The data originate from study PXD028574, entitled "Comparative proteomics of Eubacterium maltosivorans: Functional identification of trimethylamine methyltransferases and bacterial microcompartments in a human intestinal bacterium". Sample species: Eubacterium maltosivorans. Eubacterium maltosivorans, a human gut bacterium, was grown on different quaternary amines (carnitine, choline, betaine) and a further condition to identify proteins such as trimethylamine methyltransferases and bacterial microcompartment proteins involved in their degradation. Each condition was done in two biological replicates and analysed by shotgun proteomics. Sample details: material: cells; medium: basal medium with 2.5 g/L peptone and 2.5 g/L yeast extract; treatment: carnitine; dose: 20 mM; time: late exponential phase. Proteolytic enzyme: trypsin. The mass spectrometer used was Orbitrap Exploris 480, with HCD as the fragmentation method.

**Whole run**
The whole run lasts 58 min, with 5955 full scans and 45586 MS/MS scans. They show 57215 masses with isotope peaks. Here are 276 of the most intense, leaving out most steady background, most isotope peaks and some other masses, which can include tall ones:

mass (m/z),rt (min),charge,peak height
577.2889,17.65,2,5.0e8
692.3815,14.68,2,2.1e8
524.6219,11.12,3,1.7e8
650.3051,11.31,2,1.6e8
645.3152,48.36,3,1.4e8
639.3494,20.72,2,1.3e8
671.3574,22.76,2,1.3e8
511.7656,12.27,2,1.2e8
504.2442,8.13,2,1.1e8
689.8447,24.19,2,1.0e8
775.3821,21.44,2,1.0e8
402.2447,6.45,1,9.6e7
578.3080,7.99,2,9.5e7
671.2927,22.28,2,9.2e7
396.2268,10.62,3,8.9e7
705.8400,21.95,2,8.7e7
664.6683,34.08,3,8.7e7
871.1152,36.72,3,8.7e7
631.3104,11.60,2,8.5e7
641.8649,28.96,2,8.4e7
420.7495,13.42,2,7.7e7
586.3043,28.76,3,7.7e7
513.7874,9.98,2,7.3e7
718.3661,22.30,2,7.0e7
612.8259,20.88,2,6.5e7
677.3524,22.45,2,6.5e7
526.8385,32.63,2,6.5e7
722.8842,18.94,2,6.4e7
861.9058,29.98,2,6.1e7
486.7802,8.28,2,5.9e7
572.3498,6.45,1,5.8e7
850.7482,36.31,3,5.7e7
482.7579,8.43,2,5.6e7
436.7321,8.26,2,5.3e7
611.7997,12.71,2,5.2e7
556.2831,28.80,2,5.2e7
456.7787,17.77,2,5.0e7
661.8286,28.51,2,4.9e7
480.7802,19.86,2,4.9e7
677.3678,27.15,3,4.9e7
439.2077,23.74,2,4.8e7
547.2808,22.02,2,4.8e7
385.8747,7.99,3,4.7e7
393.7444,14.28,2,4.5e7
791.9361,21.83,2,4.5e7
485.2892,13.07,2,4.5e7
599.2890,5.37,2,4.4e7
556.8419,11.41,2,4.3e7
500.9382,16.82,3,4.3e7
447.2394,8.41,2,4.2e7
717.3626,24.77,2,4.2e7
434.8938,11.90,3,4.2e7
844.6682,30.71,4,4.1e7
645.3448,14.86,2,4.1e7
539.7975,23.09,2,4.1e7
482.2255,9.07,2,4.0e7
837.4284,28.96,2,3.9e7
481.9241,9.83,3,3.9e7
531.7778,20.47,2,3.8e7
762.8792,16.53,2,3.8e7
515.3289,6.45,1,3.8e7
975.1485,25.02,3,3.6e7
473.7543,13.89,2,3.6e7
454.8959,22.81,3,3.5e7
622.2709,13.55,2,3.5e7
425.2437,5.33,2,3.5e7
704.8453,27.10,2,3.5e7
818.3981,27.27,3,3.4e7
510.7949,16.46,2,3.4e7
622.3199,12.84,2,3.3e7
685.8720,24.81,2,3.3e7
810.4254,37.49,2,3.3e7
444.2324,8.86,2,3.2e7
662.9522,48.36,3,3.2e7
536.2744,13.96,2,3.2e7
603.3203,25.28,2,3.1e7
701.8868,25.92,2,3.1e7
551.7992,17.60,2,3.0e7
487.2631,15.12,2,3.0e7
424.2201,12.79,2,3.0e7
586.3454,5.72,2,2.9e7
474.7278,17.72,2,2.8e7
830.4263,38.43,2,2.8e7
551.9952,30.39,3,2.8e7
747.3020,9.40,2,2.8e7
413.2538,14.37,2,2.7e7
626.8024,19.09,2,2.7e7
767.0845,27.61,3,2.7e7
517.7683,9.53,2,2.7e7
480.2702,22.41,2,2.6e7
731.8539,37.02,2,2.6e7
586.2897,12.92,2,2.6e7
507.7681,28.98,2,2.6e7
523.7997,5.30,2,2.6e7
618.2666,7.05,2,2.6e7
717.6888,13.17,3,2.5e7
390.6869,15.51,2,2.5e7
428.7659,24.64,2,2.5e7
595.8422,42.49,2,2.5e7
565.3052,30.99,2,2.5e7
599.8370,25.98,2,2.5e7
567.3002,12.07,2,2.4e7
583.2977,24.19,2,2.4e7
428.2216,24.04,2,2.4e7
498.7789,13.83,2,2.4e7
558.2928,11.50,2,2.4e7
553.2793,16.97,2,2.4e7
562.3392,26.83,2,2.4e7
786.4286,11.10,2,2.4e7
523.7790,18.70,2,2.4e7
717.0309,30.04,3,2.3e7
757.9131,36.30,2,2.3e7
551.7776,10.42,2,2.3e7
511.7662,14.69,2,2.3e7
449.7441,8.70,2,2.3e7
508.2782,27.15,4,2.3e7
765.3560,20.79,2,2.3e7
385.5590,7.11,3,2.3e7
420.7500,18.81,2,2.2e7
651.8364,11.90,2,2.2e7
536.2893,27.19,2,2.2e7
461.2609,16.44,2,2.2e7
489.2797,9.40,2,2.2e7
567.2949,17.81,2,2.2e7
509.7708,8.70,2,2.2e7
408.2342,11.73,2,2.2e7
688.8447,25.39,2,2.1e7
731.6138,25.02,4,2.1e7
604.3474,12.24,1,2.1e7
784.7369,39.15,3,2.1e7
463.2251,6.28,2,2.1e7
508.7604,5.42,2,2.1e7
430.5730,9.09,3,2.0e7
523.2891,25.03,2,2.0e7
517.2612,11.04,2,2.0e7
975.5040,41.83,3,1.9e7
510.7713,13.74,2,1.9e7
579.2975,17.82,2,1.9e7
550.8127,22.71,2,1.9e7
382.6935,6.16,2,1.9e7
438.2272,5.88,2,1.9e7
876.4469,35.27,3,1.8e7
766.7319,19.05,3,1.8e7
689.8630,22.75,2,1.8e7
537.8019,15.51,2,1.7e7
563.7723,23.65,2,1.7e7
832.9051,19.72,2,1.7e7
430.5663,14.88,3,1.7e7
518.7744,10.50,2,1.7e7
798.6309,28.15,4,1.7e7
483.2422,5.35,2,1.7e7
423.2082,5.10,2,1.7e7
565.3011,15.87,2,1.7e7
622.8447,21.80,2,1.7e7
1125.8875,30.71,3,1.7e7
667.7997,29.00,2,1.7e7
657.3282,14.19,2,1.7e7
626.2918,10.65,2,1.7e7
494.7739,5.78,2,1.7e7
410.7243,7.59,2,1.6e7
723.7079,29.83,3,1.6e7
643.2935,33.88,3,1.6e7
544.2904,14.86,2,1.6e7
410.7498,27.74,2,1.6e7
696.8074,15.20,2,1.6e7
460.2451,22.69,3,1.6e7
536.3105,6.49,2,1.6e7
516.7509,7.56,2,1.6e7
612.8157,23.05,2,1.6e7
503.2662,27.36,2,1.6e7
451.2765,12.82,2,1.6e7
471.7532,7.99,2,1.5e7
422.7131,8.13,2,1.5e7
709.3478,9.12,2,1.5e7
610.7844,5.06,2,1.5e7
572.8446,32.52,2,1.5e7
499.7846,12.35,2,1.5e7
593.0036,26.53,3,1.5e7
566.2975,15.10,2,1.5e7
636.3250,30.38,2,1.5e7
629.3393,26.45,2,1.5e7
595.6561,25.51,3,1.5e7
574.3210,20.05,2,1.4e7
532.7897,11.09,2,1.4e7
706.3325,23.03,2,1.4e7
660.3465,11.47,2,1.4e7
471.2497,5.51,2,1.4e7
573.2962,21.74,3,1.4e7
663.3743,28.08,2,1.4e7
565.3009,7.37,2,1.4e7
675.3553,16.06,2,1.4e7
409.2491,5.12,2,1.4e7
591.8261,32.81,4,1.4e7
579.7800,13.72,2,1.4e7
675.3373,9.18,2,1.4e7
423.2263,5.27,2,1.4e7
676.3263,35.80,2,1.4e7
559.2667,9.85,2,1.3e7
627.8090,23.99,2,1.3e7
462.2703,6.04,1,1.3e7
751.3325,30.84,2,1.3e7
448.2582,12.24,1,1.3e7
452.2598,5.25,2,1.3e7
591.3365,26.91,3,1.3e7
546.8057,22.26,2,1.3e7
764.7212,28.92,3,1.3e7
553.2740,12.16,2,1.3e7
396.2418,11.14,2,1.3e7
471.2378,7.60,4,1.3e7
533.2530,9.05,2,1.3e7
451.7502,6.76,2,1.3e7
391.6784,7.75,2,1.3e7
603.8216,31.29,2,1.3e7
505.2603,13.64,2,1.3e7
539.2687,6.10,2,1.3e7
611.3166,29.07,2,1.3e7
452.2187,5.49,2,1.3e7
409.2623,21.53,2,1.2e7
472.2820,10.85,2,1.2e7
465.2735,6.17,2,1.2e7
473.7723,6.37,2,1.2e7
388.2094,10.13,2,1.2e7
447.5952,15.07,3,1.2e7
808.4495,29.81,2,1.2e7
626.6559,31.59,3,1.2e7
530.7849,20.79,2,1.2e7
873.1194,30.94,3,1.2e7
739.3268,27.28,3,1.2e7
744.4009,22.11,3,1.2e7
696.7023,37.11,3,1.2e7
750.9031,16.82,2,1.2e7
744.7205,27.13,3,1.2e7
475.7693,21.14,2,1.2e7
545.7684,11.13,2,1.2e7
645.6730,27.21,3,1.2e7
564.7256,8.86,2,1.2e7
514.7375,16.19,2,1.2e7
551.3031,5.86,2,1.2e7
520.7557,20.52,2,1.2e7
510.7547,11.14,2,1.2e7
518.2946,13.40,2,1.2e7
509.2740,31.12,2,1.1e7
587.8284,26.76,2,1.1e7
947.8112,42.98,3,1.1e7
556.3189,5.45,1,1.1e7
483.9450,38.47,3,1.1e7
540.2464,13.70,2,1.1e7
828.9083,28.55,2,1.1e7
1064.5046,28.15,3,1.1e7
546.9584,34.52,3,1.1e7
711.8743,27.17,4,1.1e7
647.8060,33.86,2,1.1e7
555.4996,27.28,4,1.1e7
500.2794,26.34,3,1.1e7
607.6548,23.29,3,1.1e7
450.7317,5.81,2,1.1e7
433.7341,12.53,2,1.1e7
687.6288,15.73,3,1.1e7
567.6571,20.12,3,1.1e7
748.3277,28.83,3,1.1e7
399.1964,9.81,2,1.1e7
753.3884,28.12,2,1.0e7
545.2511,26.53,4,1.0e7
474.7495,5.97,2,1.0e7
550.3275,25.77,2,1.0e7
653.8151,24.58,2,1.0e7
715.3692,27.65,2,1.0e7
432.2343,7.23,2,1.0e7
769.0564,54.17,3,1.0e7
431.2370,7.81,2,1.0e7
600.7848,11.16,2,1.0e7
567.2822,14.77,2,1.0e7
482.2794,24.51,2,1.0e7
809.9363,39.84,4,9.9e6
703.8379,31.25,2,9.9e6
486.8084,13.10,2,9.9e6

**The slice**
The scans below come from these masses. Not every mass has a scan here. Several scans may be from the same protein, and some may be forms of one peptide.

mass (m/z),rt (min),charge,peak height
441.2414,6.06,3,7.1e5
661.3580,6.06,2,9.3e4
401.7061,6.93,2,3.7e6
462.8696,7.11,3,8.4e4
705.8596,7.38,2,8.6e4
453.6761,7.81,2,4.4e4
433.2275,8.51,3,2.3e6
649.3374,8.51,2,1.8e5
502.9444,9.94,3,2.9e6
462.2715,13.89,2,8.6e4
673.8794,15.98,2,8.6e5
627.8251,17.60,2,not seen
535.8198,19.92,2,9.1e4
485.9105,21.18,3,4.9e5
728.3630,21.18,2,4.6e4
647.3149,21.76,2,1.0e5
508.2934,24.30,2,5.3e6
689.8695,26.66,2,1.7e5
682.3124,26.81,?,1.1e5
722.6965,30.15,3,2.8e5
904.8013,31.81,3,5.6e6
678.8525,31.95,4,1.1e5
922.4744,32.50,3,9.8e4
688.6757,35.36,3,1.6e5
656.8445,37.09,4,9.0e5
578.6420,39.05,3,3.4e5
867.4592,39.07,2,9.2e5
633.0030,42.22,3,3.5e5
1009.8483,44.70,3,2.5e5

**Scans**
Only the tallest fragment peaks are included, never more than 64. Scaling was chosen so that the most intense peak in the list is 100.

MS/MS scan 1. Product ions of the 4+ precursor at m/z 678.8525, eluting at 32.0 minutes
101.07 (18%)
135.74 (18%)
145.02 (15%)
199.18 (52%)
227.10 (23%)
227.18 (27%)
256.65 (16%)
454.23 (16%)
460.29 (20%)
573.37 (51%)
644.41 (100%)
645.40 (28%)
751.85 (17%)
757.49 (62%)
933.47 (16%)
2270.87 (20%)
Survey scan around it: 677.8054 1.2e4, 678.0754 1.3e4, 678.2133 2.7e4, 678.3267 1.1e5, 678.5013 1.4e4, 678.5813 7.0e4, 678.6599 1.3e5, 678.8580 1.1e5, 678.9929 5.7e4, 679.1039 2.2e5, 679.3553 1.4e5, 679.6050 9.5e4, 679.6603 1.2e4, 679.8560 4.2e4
Peak annotations: [(460.29, "y4"), (573.37, "y5 +I"), (644.41, "y6 +A"), (757.49, "y7 +I"), (227.18, "b2 +II"), (751.85, "b14²⁺"), (199.18, "a2"), (227.10, "int PE"), (454.23, "int PEVQ"), (101.07, "imm(Q)")]
Ranked matches:
* IIAEYQTHEGDTGSPEVQIAILTAR: 90%

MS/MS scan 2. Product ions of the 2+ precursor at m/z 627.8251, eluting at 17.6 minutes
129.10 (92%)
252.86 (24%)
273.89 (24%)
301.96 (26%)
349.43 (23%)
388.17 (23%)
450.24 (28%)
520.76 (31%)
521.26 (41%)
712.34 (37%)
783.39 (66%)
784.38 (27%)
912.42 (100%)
Peak annotations: [(450.24, "y4"), (712.34, "y6 +FD"), (783.39, "y7 +A"), (912.42, "y8 +E"), (520.76, "y9²⁺ +K")]
Ranked matches:
* LTKEAFDAGFR: 99%

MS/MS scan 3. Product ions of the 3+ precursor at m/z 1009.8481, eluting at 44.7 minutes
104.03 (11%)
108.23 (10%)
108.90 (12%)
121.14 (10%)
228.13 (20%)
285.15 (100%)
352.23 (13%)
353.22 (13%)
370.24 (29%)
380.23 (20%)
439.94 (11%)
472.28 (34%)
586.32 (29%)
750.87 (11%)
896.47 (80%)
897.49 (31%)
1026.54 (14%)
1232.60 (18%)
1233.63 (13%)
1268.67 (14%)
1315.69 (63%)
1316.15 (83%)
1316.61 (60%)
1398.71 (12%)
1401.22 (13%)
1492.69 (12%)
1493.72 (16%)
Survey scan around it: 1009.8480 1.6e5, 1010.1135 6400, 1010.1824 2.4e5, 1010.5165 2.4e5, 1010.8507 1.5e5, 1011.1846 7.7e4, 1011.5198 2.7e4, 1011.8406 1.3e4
Peak annotations: [(472.28, "y4"), (586.32, "y5 +N"), (896.47, "y8 +PNV"), (228.13, "b2 +LN"), (285.15, "b3 +G"), (380.23, "b4-H2O")]
Ranked matches:
* LNGLPDLEILDHDAIMEIEPNVNPEVK: 60%

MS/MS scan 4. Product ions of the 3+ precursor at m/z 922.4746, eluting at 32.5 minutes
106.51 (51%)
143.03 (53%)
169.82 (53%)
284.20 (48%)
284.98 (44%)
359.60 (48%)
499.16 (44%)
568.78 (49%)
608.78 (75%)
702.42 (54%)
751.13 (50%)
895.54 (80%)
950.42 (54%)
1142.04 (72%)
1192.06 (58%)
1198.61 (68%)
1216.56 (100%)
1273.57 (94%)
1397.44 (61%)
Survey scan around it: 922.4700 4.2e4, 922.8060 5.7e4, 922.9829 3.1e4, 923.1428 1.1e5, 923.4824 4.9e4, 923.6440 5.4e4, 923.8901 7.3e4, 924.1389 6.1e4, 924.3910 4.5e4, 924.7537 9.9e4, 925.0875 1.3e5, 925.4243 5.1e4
Peak annotations: [(1216.56, "y11"), (608.78, "y11²⁺"), (1273.57, "y12 +G"), (1192.06, "y22²⁺"), (284.20, "b3 +GIL"), (568.78, "b11-NH3²⁺")]
Ranked matches:
* GILVTPTYHGNLLIGPDAVNDESVDR: 60%

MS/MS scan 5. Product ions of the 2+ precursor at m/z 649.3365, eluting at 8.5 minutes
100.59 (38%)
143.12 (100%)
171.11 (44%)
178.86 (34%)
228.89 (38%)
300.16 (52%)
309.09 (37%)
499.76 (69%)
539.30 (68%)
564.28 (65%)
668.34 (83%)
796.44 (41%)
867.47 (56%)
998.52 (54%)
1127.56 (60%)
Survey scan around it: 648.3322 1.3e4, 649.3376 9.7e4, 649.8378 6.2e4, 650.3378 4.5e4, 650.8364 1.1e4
Peak annotations: [(539.30, "y4"), (668.34, "y5 +E"), (796.44, "y6 +K"), (867.47, "y7 +A"), (998.52, "y8 +M"), (499.76, "y8²⁺"), (1127.56, "y9 +E"), (564.28, "y9²⁺"), (171.11, "b2 +GI"), (300.16, "b3 +E"), (143.12, "a2")]
Ranked matches:
* GIEMAKEHINR: 99%

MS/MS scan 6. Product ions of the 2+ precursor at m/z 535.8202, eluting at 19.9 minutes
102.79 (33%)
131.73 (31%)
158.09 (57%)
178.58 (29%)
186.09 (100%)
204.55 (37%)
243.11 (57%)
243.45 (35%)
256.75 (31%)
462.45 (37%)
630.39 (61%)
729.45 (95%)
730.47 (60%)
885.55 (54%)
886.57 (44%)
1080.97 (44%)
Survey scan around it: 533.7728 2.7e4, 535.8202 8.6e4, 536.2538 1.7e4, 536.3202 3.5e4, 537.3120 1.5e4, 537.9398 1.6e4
Peak annotations: [(630.39, "y6"), (729.45, "y7 +V"), (885.55, "y9 +GV"), (186.09, "b2 +NA"), (243.11, "b3 +G"), (158.09, "a2")]
Ranked matches:
* NAGVVSIGVVR: 90%

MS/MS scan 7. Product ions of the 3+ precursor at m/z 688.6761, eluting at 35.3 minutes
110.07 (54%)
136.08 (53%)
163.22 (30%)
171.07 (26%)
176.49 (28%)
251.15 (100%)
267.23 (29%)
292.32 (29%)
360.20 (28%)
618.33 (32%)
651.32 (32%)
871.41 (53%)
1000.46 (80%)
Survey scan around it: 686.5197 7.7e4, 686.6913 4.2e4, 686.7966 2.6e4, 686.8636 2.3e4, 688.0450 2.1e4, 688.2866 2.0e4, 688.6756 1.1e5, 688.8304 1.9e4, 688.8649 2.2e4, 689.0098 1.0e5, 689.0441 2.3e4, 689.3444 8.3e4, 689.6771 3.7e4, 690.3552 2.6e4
Peak annotations: [(360.20, "y3 +GQR"), (871.41, "y8"), (1000.46, "y9 +E"), (251.15, "b2 +LH"), (110.07, "imm(H)"), (136.08, "imm(Y)")]
Ranked matches:
* LHYFLNYIEGSMHVGQR: 90%

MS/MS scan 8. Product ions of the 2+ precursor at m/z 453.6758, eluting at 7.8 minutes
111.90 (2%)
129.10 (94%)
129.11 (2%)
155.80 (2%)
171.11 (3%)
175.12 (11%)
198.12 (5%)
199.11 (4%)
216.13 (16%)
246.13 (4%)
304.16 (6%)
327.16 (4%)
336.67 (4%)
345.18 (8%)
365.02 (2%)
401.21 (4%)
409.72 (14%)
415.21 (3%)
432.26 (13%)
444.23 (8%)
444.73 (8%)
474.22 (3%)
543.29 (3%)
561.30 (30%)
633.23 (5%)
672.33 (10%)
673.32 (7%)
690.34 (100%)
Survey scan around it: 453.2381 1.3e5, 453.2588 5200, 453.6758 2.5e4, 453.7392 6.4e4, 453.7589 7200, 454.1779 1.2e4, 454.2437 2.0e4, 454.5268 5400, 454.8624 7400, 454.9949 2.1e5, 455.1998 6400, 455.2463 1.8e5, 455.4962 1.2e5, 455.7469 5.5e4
Peak annotations: no assignments
Ranked matches: unassigned

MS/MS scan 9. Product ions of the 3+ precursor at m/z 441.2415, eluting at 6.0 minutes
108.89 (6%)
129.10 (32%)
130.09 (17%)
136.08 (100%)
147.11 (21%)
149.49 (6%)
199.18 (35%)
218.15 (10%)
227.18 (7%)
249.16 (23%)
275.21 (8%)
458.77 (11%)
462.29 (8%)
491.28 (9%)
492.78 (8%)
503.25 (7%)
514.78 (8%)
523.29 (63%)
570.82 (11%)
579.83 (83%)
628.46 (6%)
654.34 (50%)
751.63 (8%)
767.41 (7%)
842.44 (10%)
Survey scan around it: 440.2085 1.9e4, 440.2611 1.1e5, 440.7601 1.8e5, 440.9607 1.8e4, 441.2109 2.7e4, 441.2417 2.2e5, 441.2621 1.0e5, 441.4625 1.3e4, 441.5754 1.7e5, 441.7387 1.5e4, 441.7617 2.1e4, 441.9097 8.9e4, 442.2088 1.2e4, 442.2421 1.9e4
Peak annotations: [(147.11, "y1 +K"), (218.15, "y2 +A"), (458.77, "y8²⁺"), (523.29, "y9²⁺ +E"), (579.83, "y10²⁺ +L"), (503.25, "b8²⁺"), (129.10, "y1-H2O"), (130.09, "y1-NH3"), (514.78, "y9-NH3²⁺"), (570.82, "y10-H2O²⁺"), (249.16, "a2"), (136.08, "imm(Y)")]
Ranked matches:
* YLERAEKDVAK: 99%

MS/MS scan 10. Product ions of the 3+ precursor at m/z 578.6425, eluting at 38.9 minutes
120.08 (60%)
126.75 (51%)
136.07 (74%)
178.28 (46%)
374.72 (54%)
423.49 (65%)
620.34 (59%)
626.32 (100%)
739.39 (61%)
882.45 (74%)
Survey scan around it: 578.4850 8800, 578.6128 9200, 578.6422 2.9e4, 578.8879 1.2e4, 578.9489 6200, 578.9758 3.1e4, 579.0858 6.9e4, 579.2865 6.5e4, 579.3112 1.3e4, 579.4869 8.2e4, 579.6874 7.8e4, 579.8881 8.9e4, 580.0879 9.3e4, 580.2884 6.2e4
Peak annotations: [(626.32, "y6"), (739.39, "y7 +I"), (620.34, "b5"), (882.45, "b7 +FD"), (120.08, "imm(F)"), (136.07, "imm(Y)")]
Ranked matches:
* KTYNLFDIIYSGTAK: 90%

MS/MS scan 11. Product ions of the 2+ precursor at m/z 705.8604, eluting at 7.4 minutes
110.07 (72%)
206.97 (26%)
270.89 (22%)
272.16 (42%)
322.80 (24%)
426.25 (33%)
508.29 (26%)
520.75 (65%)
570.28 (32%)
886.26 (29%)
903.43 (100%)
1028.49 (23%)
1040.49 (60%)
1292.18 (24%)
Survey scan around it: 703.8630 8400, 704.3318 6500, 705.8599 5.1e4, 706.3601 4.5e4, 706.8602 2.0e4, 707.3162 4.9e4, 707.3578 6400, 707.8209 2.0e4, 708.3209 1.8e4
Peak annotations: [(426.25, "y4"), (903.43, "y9"), (1040.49, "y10 +H"), (520.75, "y10²⁺"), (570.28, "y11²⁺ +V"), (272.16, "b3 +SAI"), (508.29, "b5 +VH"), (110.07, "imm(H)")]
Ranked matches:
* SAIVHGGYAEAHAK: 90%

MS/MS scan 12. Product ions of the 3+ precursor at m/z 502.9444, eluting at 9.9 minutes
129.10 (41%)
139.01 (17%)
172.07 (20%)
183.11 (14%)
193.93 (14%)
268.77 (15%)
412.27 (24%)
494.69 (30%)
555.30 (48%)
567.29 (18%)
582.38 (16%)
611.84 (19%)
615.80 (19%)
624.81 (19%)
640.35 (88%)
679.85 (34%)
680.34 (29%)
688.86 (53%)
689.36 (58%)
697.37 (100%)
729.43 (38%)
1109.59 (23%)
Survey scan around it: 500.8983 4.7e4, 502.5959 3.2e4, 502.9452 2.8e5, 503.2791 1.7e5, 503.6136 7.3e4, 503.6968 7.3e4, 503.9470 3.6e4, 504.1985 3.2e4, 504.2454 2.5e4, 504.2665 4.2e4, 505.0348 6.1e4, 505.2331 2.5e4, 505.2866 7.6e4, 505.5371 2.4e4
Peak annotations: [(412.27, "y3 +HKK"), (582.38, "y5 +AV"), (729.43, "y6 +F"), (1109.59, "y9 +NEH"), (555.30, "y9²⁺"), (611.84, "y10²⁺ +L"), (640.35, "y11²⁺ +G"), (697.37, "y12²⁺ +N"), (129.10, "y1-H2O"), (688.86, "y12-NH3²⁺"), (172.07, "int NG"), (689.36, "y12-NH3²⁺ M+1")]
Ranked matches:
* INGLNEHFAVHKK: 99%

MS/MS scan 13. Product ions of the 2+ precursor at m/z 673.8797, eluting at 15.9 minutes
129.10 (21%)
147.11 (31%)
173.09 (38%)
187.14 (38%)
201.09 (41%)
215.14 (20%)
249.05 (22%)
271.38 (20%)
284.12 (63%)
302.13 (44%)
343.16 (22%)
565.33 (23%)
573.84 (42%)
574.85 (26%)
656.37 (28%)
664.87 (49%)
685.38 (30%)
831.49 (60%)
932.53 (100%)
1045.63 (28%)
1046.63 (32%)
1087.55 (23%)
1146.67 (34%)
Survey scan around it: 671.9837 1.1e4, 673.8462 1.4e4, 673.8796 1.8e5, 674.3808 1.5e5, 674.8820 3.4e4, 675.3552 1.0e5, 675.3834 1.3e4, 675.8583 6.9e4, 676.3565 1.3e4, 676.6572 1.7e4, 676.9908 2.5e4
Peak annotations: [(147.11, "y1 +K"), (831.49, "y7"), (1045.63, "y9 +LT"), (1146.67, "y10 +T"), (573.84, "y10²⁺"), (201.09, "b2 +EA"), (302.13, "b3 +T"), (129.10, "y1-H2O"), (284.12, "b3-H2O"), (173.09, "a2"), (664.87, "precursor-H2O²⁺"), (187.14, "int TL-CO"), (215.14, "int TL"), (1046.63, "y9 M+1")]
Ranked matches:
* EATLTTDKLNIK: 98%

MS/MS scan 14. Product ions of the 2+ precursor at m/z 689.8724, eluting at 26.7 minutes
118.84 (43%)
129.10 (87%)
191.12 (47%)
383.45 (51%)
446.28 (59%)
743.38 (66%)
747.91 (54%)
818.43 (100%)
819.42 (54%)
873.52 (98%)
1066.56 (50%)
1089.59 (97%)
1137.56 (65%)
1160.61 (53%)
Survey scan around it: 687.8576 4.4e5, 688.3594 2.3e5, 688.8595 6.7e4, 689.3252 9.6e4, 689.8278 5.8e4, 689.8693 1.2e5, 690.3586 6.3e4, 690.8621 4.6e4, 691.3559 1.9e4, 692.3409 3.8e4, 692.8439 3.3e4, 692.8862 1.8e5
Peak annotations: [(446.28, "y4"), (873.52, "y9"), (1089.59, "y11 +SE"), (1160.61, "y12 +A"), (191.12, "a2")]
Ranked matches:
* AFASEGASLVLTGR: 90%

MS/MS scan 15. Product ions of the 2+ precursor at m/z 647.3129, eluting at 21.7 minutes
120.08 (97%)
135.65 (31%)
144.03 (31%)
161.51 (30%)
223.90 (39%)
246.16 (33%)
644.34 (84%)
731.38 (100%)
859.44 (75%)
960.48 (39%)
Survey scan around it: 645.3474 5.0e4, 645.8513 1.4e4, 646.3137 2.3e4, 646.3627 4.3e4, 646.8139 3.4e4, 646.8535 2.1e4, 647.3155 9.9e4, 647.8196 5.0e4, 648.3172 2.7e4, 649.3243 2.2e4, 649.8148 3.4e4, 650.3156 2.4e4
Peak annotations: [(246.16, "y2 +AR"), (644.34, "y6"), (731.38, "y7 +S"), (859.44, "y8 +Q"), (960.48, "y9 +T"), (120.08, "imm(F)")]
Ranked matches:
* DAFTQSPGMLAR: 90%

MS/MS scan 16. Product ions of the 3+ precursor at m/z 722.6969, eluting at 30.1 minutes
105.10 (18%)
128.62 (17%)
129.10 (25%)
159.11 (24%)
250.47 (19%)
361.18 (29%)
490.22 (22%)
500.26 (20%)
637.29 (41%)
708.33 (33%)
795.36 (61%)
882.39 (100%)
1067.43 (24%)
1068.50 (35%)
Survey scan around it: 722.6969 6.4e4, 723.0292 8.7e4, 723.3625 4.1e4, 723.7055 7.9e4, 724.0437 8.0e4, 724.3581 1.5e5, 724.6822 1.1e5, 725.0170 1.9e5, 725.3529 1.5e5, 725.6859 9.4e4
Peak annotations: [(361.18, "y3 +GER"), (490.22, "y4 +E"), (637.29, "y5 +F"), (708.33, "y6 +A"), (795.36, "y7 +S"), (882.39, "y8 +S"), (1068.50, "y10 +SV"), (500.26, "b9²⁺")]
Ranked matches:
* IKVTEIDCPVSVSSAFEGER: 90%

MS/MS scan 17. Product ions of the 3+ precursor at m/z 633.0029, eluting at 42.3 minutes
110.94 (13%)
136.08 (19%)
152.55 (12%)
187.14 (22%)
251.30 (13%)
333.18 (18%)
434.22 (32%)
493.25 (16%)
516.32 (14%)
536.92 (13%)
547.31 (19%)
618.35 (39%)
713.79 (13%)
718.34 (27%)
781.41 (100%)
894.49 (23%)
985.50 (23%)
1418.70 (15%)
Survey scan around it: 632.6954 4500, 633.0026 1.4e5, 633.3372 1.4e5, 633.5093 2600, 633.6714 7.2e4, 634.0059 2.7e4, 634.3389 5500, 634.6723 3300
Peak annotations: [(333.18, "y3 +GEK"), (434.22, "y4 +T"), (547.31, "y5 +I"), (618.35, "y6 +A"), (781.41, "y7 +Y"), (894.49, "y8 +I"), (718.34, "b7"), (985.50, "b10-H2O"), (136.08, "imm(Y)")]
Ranked matches:
* LPDTAYGLATIYAITGEK: 90%

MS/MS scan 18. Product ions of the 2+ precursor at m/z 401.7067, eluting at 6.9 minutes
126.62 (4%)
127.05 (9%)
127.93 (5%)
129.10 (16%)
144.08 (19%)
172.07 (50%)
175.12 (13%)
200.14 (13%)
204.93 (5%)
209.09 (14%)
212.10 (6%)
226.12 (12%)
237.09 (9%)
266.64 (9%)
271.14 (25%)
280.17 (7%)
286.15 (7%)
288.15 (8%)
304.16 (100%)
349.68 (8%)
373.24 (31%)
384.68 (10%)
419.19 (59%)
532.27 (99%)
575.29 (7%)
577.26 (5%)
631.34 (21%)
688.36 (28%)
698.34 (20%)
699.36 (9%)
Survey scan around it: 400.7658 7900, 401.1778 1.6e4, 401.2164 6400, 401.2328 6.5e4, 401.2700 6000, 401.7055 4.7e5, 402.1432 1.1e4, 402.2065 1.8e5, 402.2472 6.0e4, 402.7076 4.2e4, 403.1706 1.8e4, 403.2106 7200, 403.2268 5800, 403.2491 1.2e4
Peak annotations: [(175.12, "y1 +R"), (304.16, "y2 +E"), (419.19, "y3 +D"), (532.27, "y4 +I"), (266.64, "y4²⁺"), (631.34, "y5 +V"), (688.36, "y6 +G"), (172.07, "b2 +NG"), (271.14, "b3 +V"), (286.15, "y2-H2O"), (144.08, "a2")]
Ranked matches:
* NGVIDER: 99%

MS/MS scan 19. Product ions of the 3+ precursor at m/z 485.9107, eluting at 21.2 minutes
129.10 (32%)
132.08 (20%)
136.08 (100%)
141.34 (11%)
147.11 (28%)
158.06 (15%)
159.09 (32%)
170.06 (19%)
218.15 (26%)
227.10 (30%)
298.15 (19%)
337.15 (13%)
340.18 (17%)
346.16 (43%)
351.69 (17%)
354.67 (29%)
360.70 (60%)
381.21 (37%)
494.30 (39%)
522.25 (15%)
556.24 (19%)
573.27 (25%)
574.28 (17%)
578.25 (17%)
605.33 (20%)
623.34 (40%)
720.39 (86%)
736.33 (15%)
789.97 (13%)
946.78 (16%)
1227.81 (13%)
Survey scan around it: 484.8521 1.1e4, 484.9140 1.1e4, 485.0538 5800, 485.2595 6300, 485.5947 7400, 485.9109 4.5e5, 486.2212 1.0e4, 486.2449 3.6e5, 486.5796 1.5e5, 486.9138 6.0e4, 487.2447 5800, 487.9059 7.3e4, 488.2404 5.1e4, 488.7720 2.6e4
Peak annotations: [(147.11, "y1 +K"), (218.15, "y2 +A"), (381.21, "y3 +Y"), (494.30, "y4 +L"), (623.34, "y5 +E"), (720.39, "y6 +P"), (360.70, "y6²⁺"), (573.27, "b4"), (736.33, "b5 +Y"), (129.10, "y1-H2O"), (605.33, "y5-H2O"), (351.69, "y6-H2O²⁺"), (298.15, "b2-NH3"), (556.24, "b4-NH3"), (227.10, "int PE"), (340.18, "int PEL"), (136.08, "imm(Y)"), (159.09, "imm(W)")]
Ranked matches:
* WKEEYPELYAK: 99%

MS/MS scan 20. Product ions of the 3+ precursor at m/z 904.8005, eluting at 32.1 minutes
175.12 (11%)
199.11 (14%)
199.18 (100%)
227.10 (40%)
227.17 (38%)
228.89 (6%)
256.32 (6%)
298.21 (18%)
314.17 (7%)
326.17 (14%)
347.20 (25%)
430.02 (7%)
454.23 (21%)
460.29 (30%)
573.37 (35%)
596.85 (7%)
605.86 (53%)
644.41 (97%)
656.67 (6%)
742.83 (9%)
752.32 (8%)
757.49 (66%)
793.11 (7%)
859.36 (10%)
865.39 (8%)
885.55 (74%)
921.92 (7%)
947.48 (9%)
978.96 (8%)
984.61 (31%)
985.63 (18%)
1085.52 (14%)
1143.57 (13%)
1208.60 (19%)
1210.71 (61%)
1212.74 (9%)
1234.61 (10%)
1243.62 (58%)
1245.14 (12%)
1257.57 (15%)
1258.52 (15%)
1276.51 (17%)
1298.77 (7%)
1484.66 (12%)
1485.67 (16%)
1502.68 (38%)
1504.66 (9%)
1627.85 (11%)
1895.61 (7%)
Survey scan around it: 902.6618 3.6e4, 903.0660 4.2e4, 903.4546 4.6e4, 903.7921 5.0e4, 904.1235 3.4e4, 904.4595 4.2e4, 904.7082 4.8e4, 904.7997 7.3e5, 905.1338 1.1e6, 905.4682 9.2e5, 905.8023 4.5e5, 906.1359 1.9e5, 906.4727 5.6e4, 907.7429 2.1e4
The same neutral mass as scan 1, at another charge and at about the same time. Shared peaks include scan 1's b2, y4, y5, y6 and y7.
Peak annotations: [(175.12, "y1 +R"), (347.20, "y3 +TA"), (460.29, "y4 +L"), (573.37, "y5 +I"), (644.41, "y6 +A"), (757.49, "y7 +I"), (885.55, "y8 +Q"), (984.61, "y9 +V"), (1210.71, "y11 +PE"), (605.86, "y11²⁺"), (1627.85, "y16"), (947.48, "y18²⁺ +HE"), (1143.57, "y21²⁺ +YQT"), (1243.62, "y23²⁺ +AE"), (227.17, "b2 +II"), (298.21, "b3 +A"), (1085.52, "b9"), (1257.57, "b11 +GD"), (1502.68, "b14 +TGS"), (596.85, "y11-H2O²⁺"), (1234.61, "y23-H2O²⁺"), (1484.66, "b14-H2O"), (1485.67, "b14-NH3"), (742.83, "b14-H2O²⁺"), (199.18, "a2"), (199.11, "int PE-CO"), (227.10, "int PE"), (314.17, "int IAE"), (326.17, "int PEV"), (454.23, "int PEVQ")]
Ranked matches:
* IIAEYQTHEGDTGSPEVQIAILTAR: 99%

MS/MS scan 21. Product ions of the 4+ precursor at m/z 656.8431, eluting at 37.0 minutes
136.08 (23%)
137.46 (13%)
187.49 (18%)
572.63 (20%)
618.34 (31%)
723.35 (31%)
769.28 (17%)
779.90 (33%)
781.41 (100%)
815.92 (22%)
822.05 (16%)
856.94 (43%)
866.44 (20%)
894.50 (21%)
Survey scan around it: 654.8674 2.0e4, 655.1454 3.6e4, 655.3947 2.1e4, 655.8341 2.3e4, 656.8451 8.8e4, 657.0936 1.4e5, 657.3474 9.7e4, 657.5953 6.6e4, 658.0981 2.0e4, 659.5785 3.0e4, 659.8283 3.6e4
Relative to scan 17, this peptide measures about 727.36 Da heavier. Recurring here: that scan's y6, y7 and y8.
Peak annotations: [(618.34, "y6"), (781.41, "y7 +Y"), (894.50, "y8 +I"), (723.35, "b14²⁺"), (779.90, "b15²⁺ +L"), (856.94, "b17-H2O²⁺"), (136.08, "imm(Y)")]
Ranked matches:
* GRDAEAKLPDTAYGLATIYAITGEK: 60%

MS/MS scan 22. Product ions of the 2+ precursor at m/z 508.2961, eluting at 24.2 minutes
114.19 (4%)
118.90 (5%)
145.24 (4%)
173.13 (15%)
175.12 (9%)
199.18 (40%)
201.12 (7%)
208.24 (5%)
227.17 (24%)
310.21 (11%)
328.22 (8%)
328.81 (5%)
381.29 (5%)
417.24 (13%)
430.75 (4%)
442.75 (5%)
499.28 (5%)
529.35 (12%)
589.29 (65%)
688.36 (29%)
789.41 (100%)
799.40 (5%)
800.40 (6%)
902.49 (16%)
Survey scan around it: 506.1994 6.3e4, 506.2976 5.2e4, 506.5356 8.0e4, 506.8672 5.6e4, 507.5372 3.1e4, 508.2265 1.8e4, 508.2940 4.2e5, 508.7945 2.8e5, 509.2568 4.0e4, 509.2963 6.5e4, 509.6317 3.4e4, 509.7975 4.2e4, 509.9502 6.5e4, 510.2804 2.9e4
Peak annotations: [(175.12, "y1 +R"), (417.24, "y3 +LE"), (589.29, "y5 +GD"), (688.36, "y6 +V"), (789.41, "y7 +T"), (902.49, "y8 +L"), (227.17, "b2 +LL"), (328.22, "b3 +T"), (442.75, "y8-H2O²⁺"), (310.21, "b3-H2O"), (199.18, "a2"), (499.28, "precursor-H2O²⁺"), (173.13, "int TV-CO"), (201.12, "int TV")]
Ranked matches:
* LLTVGDLER: 90%

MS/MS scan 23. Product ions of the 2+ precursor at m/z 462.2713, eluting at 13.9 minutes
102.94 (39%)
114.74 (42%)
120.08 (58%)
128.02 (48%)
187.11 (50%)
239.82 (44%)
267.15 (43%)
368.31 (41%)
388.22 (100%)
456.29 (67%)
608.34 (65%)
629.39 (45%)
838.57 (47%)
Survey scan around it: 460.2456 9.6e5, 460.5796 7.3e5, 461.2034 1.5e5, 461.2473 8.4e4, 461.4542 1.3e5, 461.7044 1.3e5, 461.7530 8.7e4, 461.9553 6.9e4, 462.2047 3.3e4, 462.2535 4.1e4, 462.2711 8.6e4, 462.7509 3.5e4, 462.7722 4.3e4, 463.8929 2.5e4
Peak annotations: [(388.22, "y4"), (629.39, "y6 +LK"), (267.15, "a2"), (120.08, "imm(F)")]
Ranked matches:
* FFLKPGSK: 90%

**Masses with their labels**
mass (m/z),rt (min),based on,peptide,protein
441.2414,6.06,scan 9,YLERAEKDVAK,cdhC
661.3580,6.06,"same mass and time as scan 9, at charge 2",YLERAEKDVAK,cdhC
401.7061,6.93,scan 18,NGVIDER,cdhC
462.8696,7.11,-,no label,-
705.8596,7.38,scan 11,SAIVHGGYAEAHAK,FAD/NAD(P)-binding oxidoreductase (A0A4P9CA88)
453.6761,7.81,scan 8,no label,-
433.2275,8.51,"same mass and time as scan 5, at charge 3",GIEMAKEHINR,cdhC
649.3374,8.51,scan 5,GIEMAKEHINR,cdhC
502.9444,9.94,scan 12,INGLNEHFAVHKK,rpsO
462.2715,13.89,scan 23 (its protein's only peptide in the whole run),FFLKPGSK,SufD family Fe-S cluster assembly protein (A0A4V1GML2) (rests on one peptide)
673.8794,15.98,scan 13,EATLTTDKLNIK,FAD/NAD(P)-binding oxidoreductase (A0A4P9CA88)
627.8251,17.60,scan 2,LTKEAFDAGFR,cdhC
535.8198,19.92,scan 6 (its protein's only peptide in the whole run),NAGVVSIGVVR,phnX (rests on one peptide)
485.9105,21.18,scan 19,WKEEYPELYAK,KR domain-containing protein (A0A4P9C7P3)
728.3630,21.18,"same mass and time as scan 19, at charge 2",WKEEYPELYAK,KR domain-containing protein (A0A4P9C7P3)
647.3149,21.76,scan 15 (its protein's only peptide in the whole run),DAFTQSPGMLAR,Gluconate 2-dehydrogenase (A0A4P9CCE7) (rests on one peptide)
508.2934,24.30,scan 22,LLTVGDLER,cdhC
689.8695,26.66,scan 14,AFASEGASLVLTGR,KR domain-containing protein (A0A4P9C7P3)
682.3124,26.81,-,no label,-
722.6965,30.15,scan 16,IKVTEIDCPVSVSSAFEGER,cdhC
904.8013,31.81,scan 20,IIAEYQTHEGDTGSPEVQIAILTAR,rpsO
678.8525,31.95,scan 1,IIAEYQTHEGDTGSPEVQIAILTAR,rpsO
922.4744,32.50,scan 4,GILVTPTYHGNLLIGPDAVNDESVDR (uncertain),"FAD/NAD(P)-binding oxidoreductase (A0A4P9CA88), if the peptide is right"
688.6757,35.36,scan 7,LHYFLNYIEGSMHVGQR,cdhC
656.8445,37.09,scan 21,GRDAEAKLPDTAYGLATIYAITGEK (uncertain),"cdhC, if the peptide is right"
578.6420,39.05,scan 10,KTYNLFDIIYSGTAK,cdhC
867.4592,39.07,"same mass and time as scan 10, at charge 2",KTYNLFDIIYSGTAK,cdhC
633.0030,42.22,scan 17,LPDTAYGLATIYAITGEK,cdhC
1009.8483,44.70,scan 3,LNGLPDLEILDHDAIMEIEPNVNPEVK (uncertain),"FAD/NAD(P)-binding oxidoreductase (A0A4P9CA88), if the peptide is right"

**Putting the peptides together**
- Scans 1, 12 and 20: 2 peptides of Small ribosomal subunit protein uS15 (rpsO, A0A4P9C6T0). These scans cover residues 10-47 of its 88 residues.
- Scans 2, 5, 7, 9, 10, 16, 17, 18 and 22: 9 peptides of CO-methylating acetyl-CoA synthase (cdhC, A0A4P9CC37). These scans cover residues 4-29, 42-79, 294-313, 392-408, 415-425 and 540-546 of its 715 residues. Scan 21 may belong here too.
- Scans 11 and 13: 2 peptides of FAD/NAD(P)-binding oxidoreductase (CPZ25_014625, A0A4P9CA88). These scans cover residues 45-58 and 289-300 of its 489 residues. Scans 3 and 4 may belong here too.
- Scans 14 and 19: 2 peptides of KR domain-containing protein (CPZ25_009010, A0A4P9C7P3). These scans cover residues 24-37 and 195-205 of its 252 residues.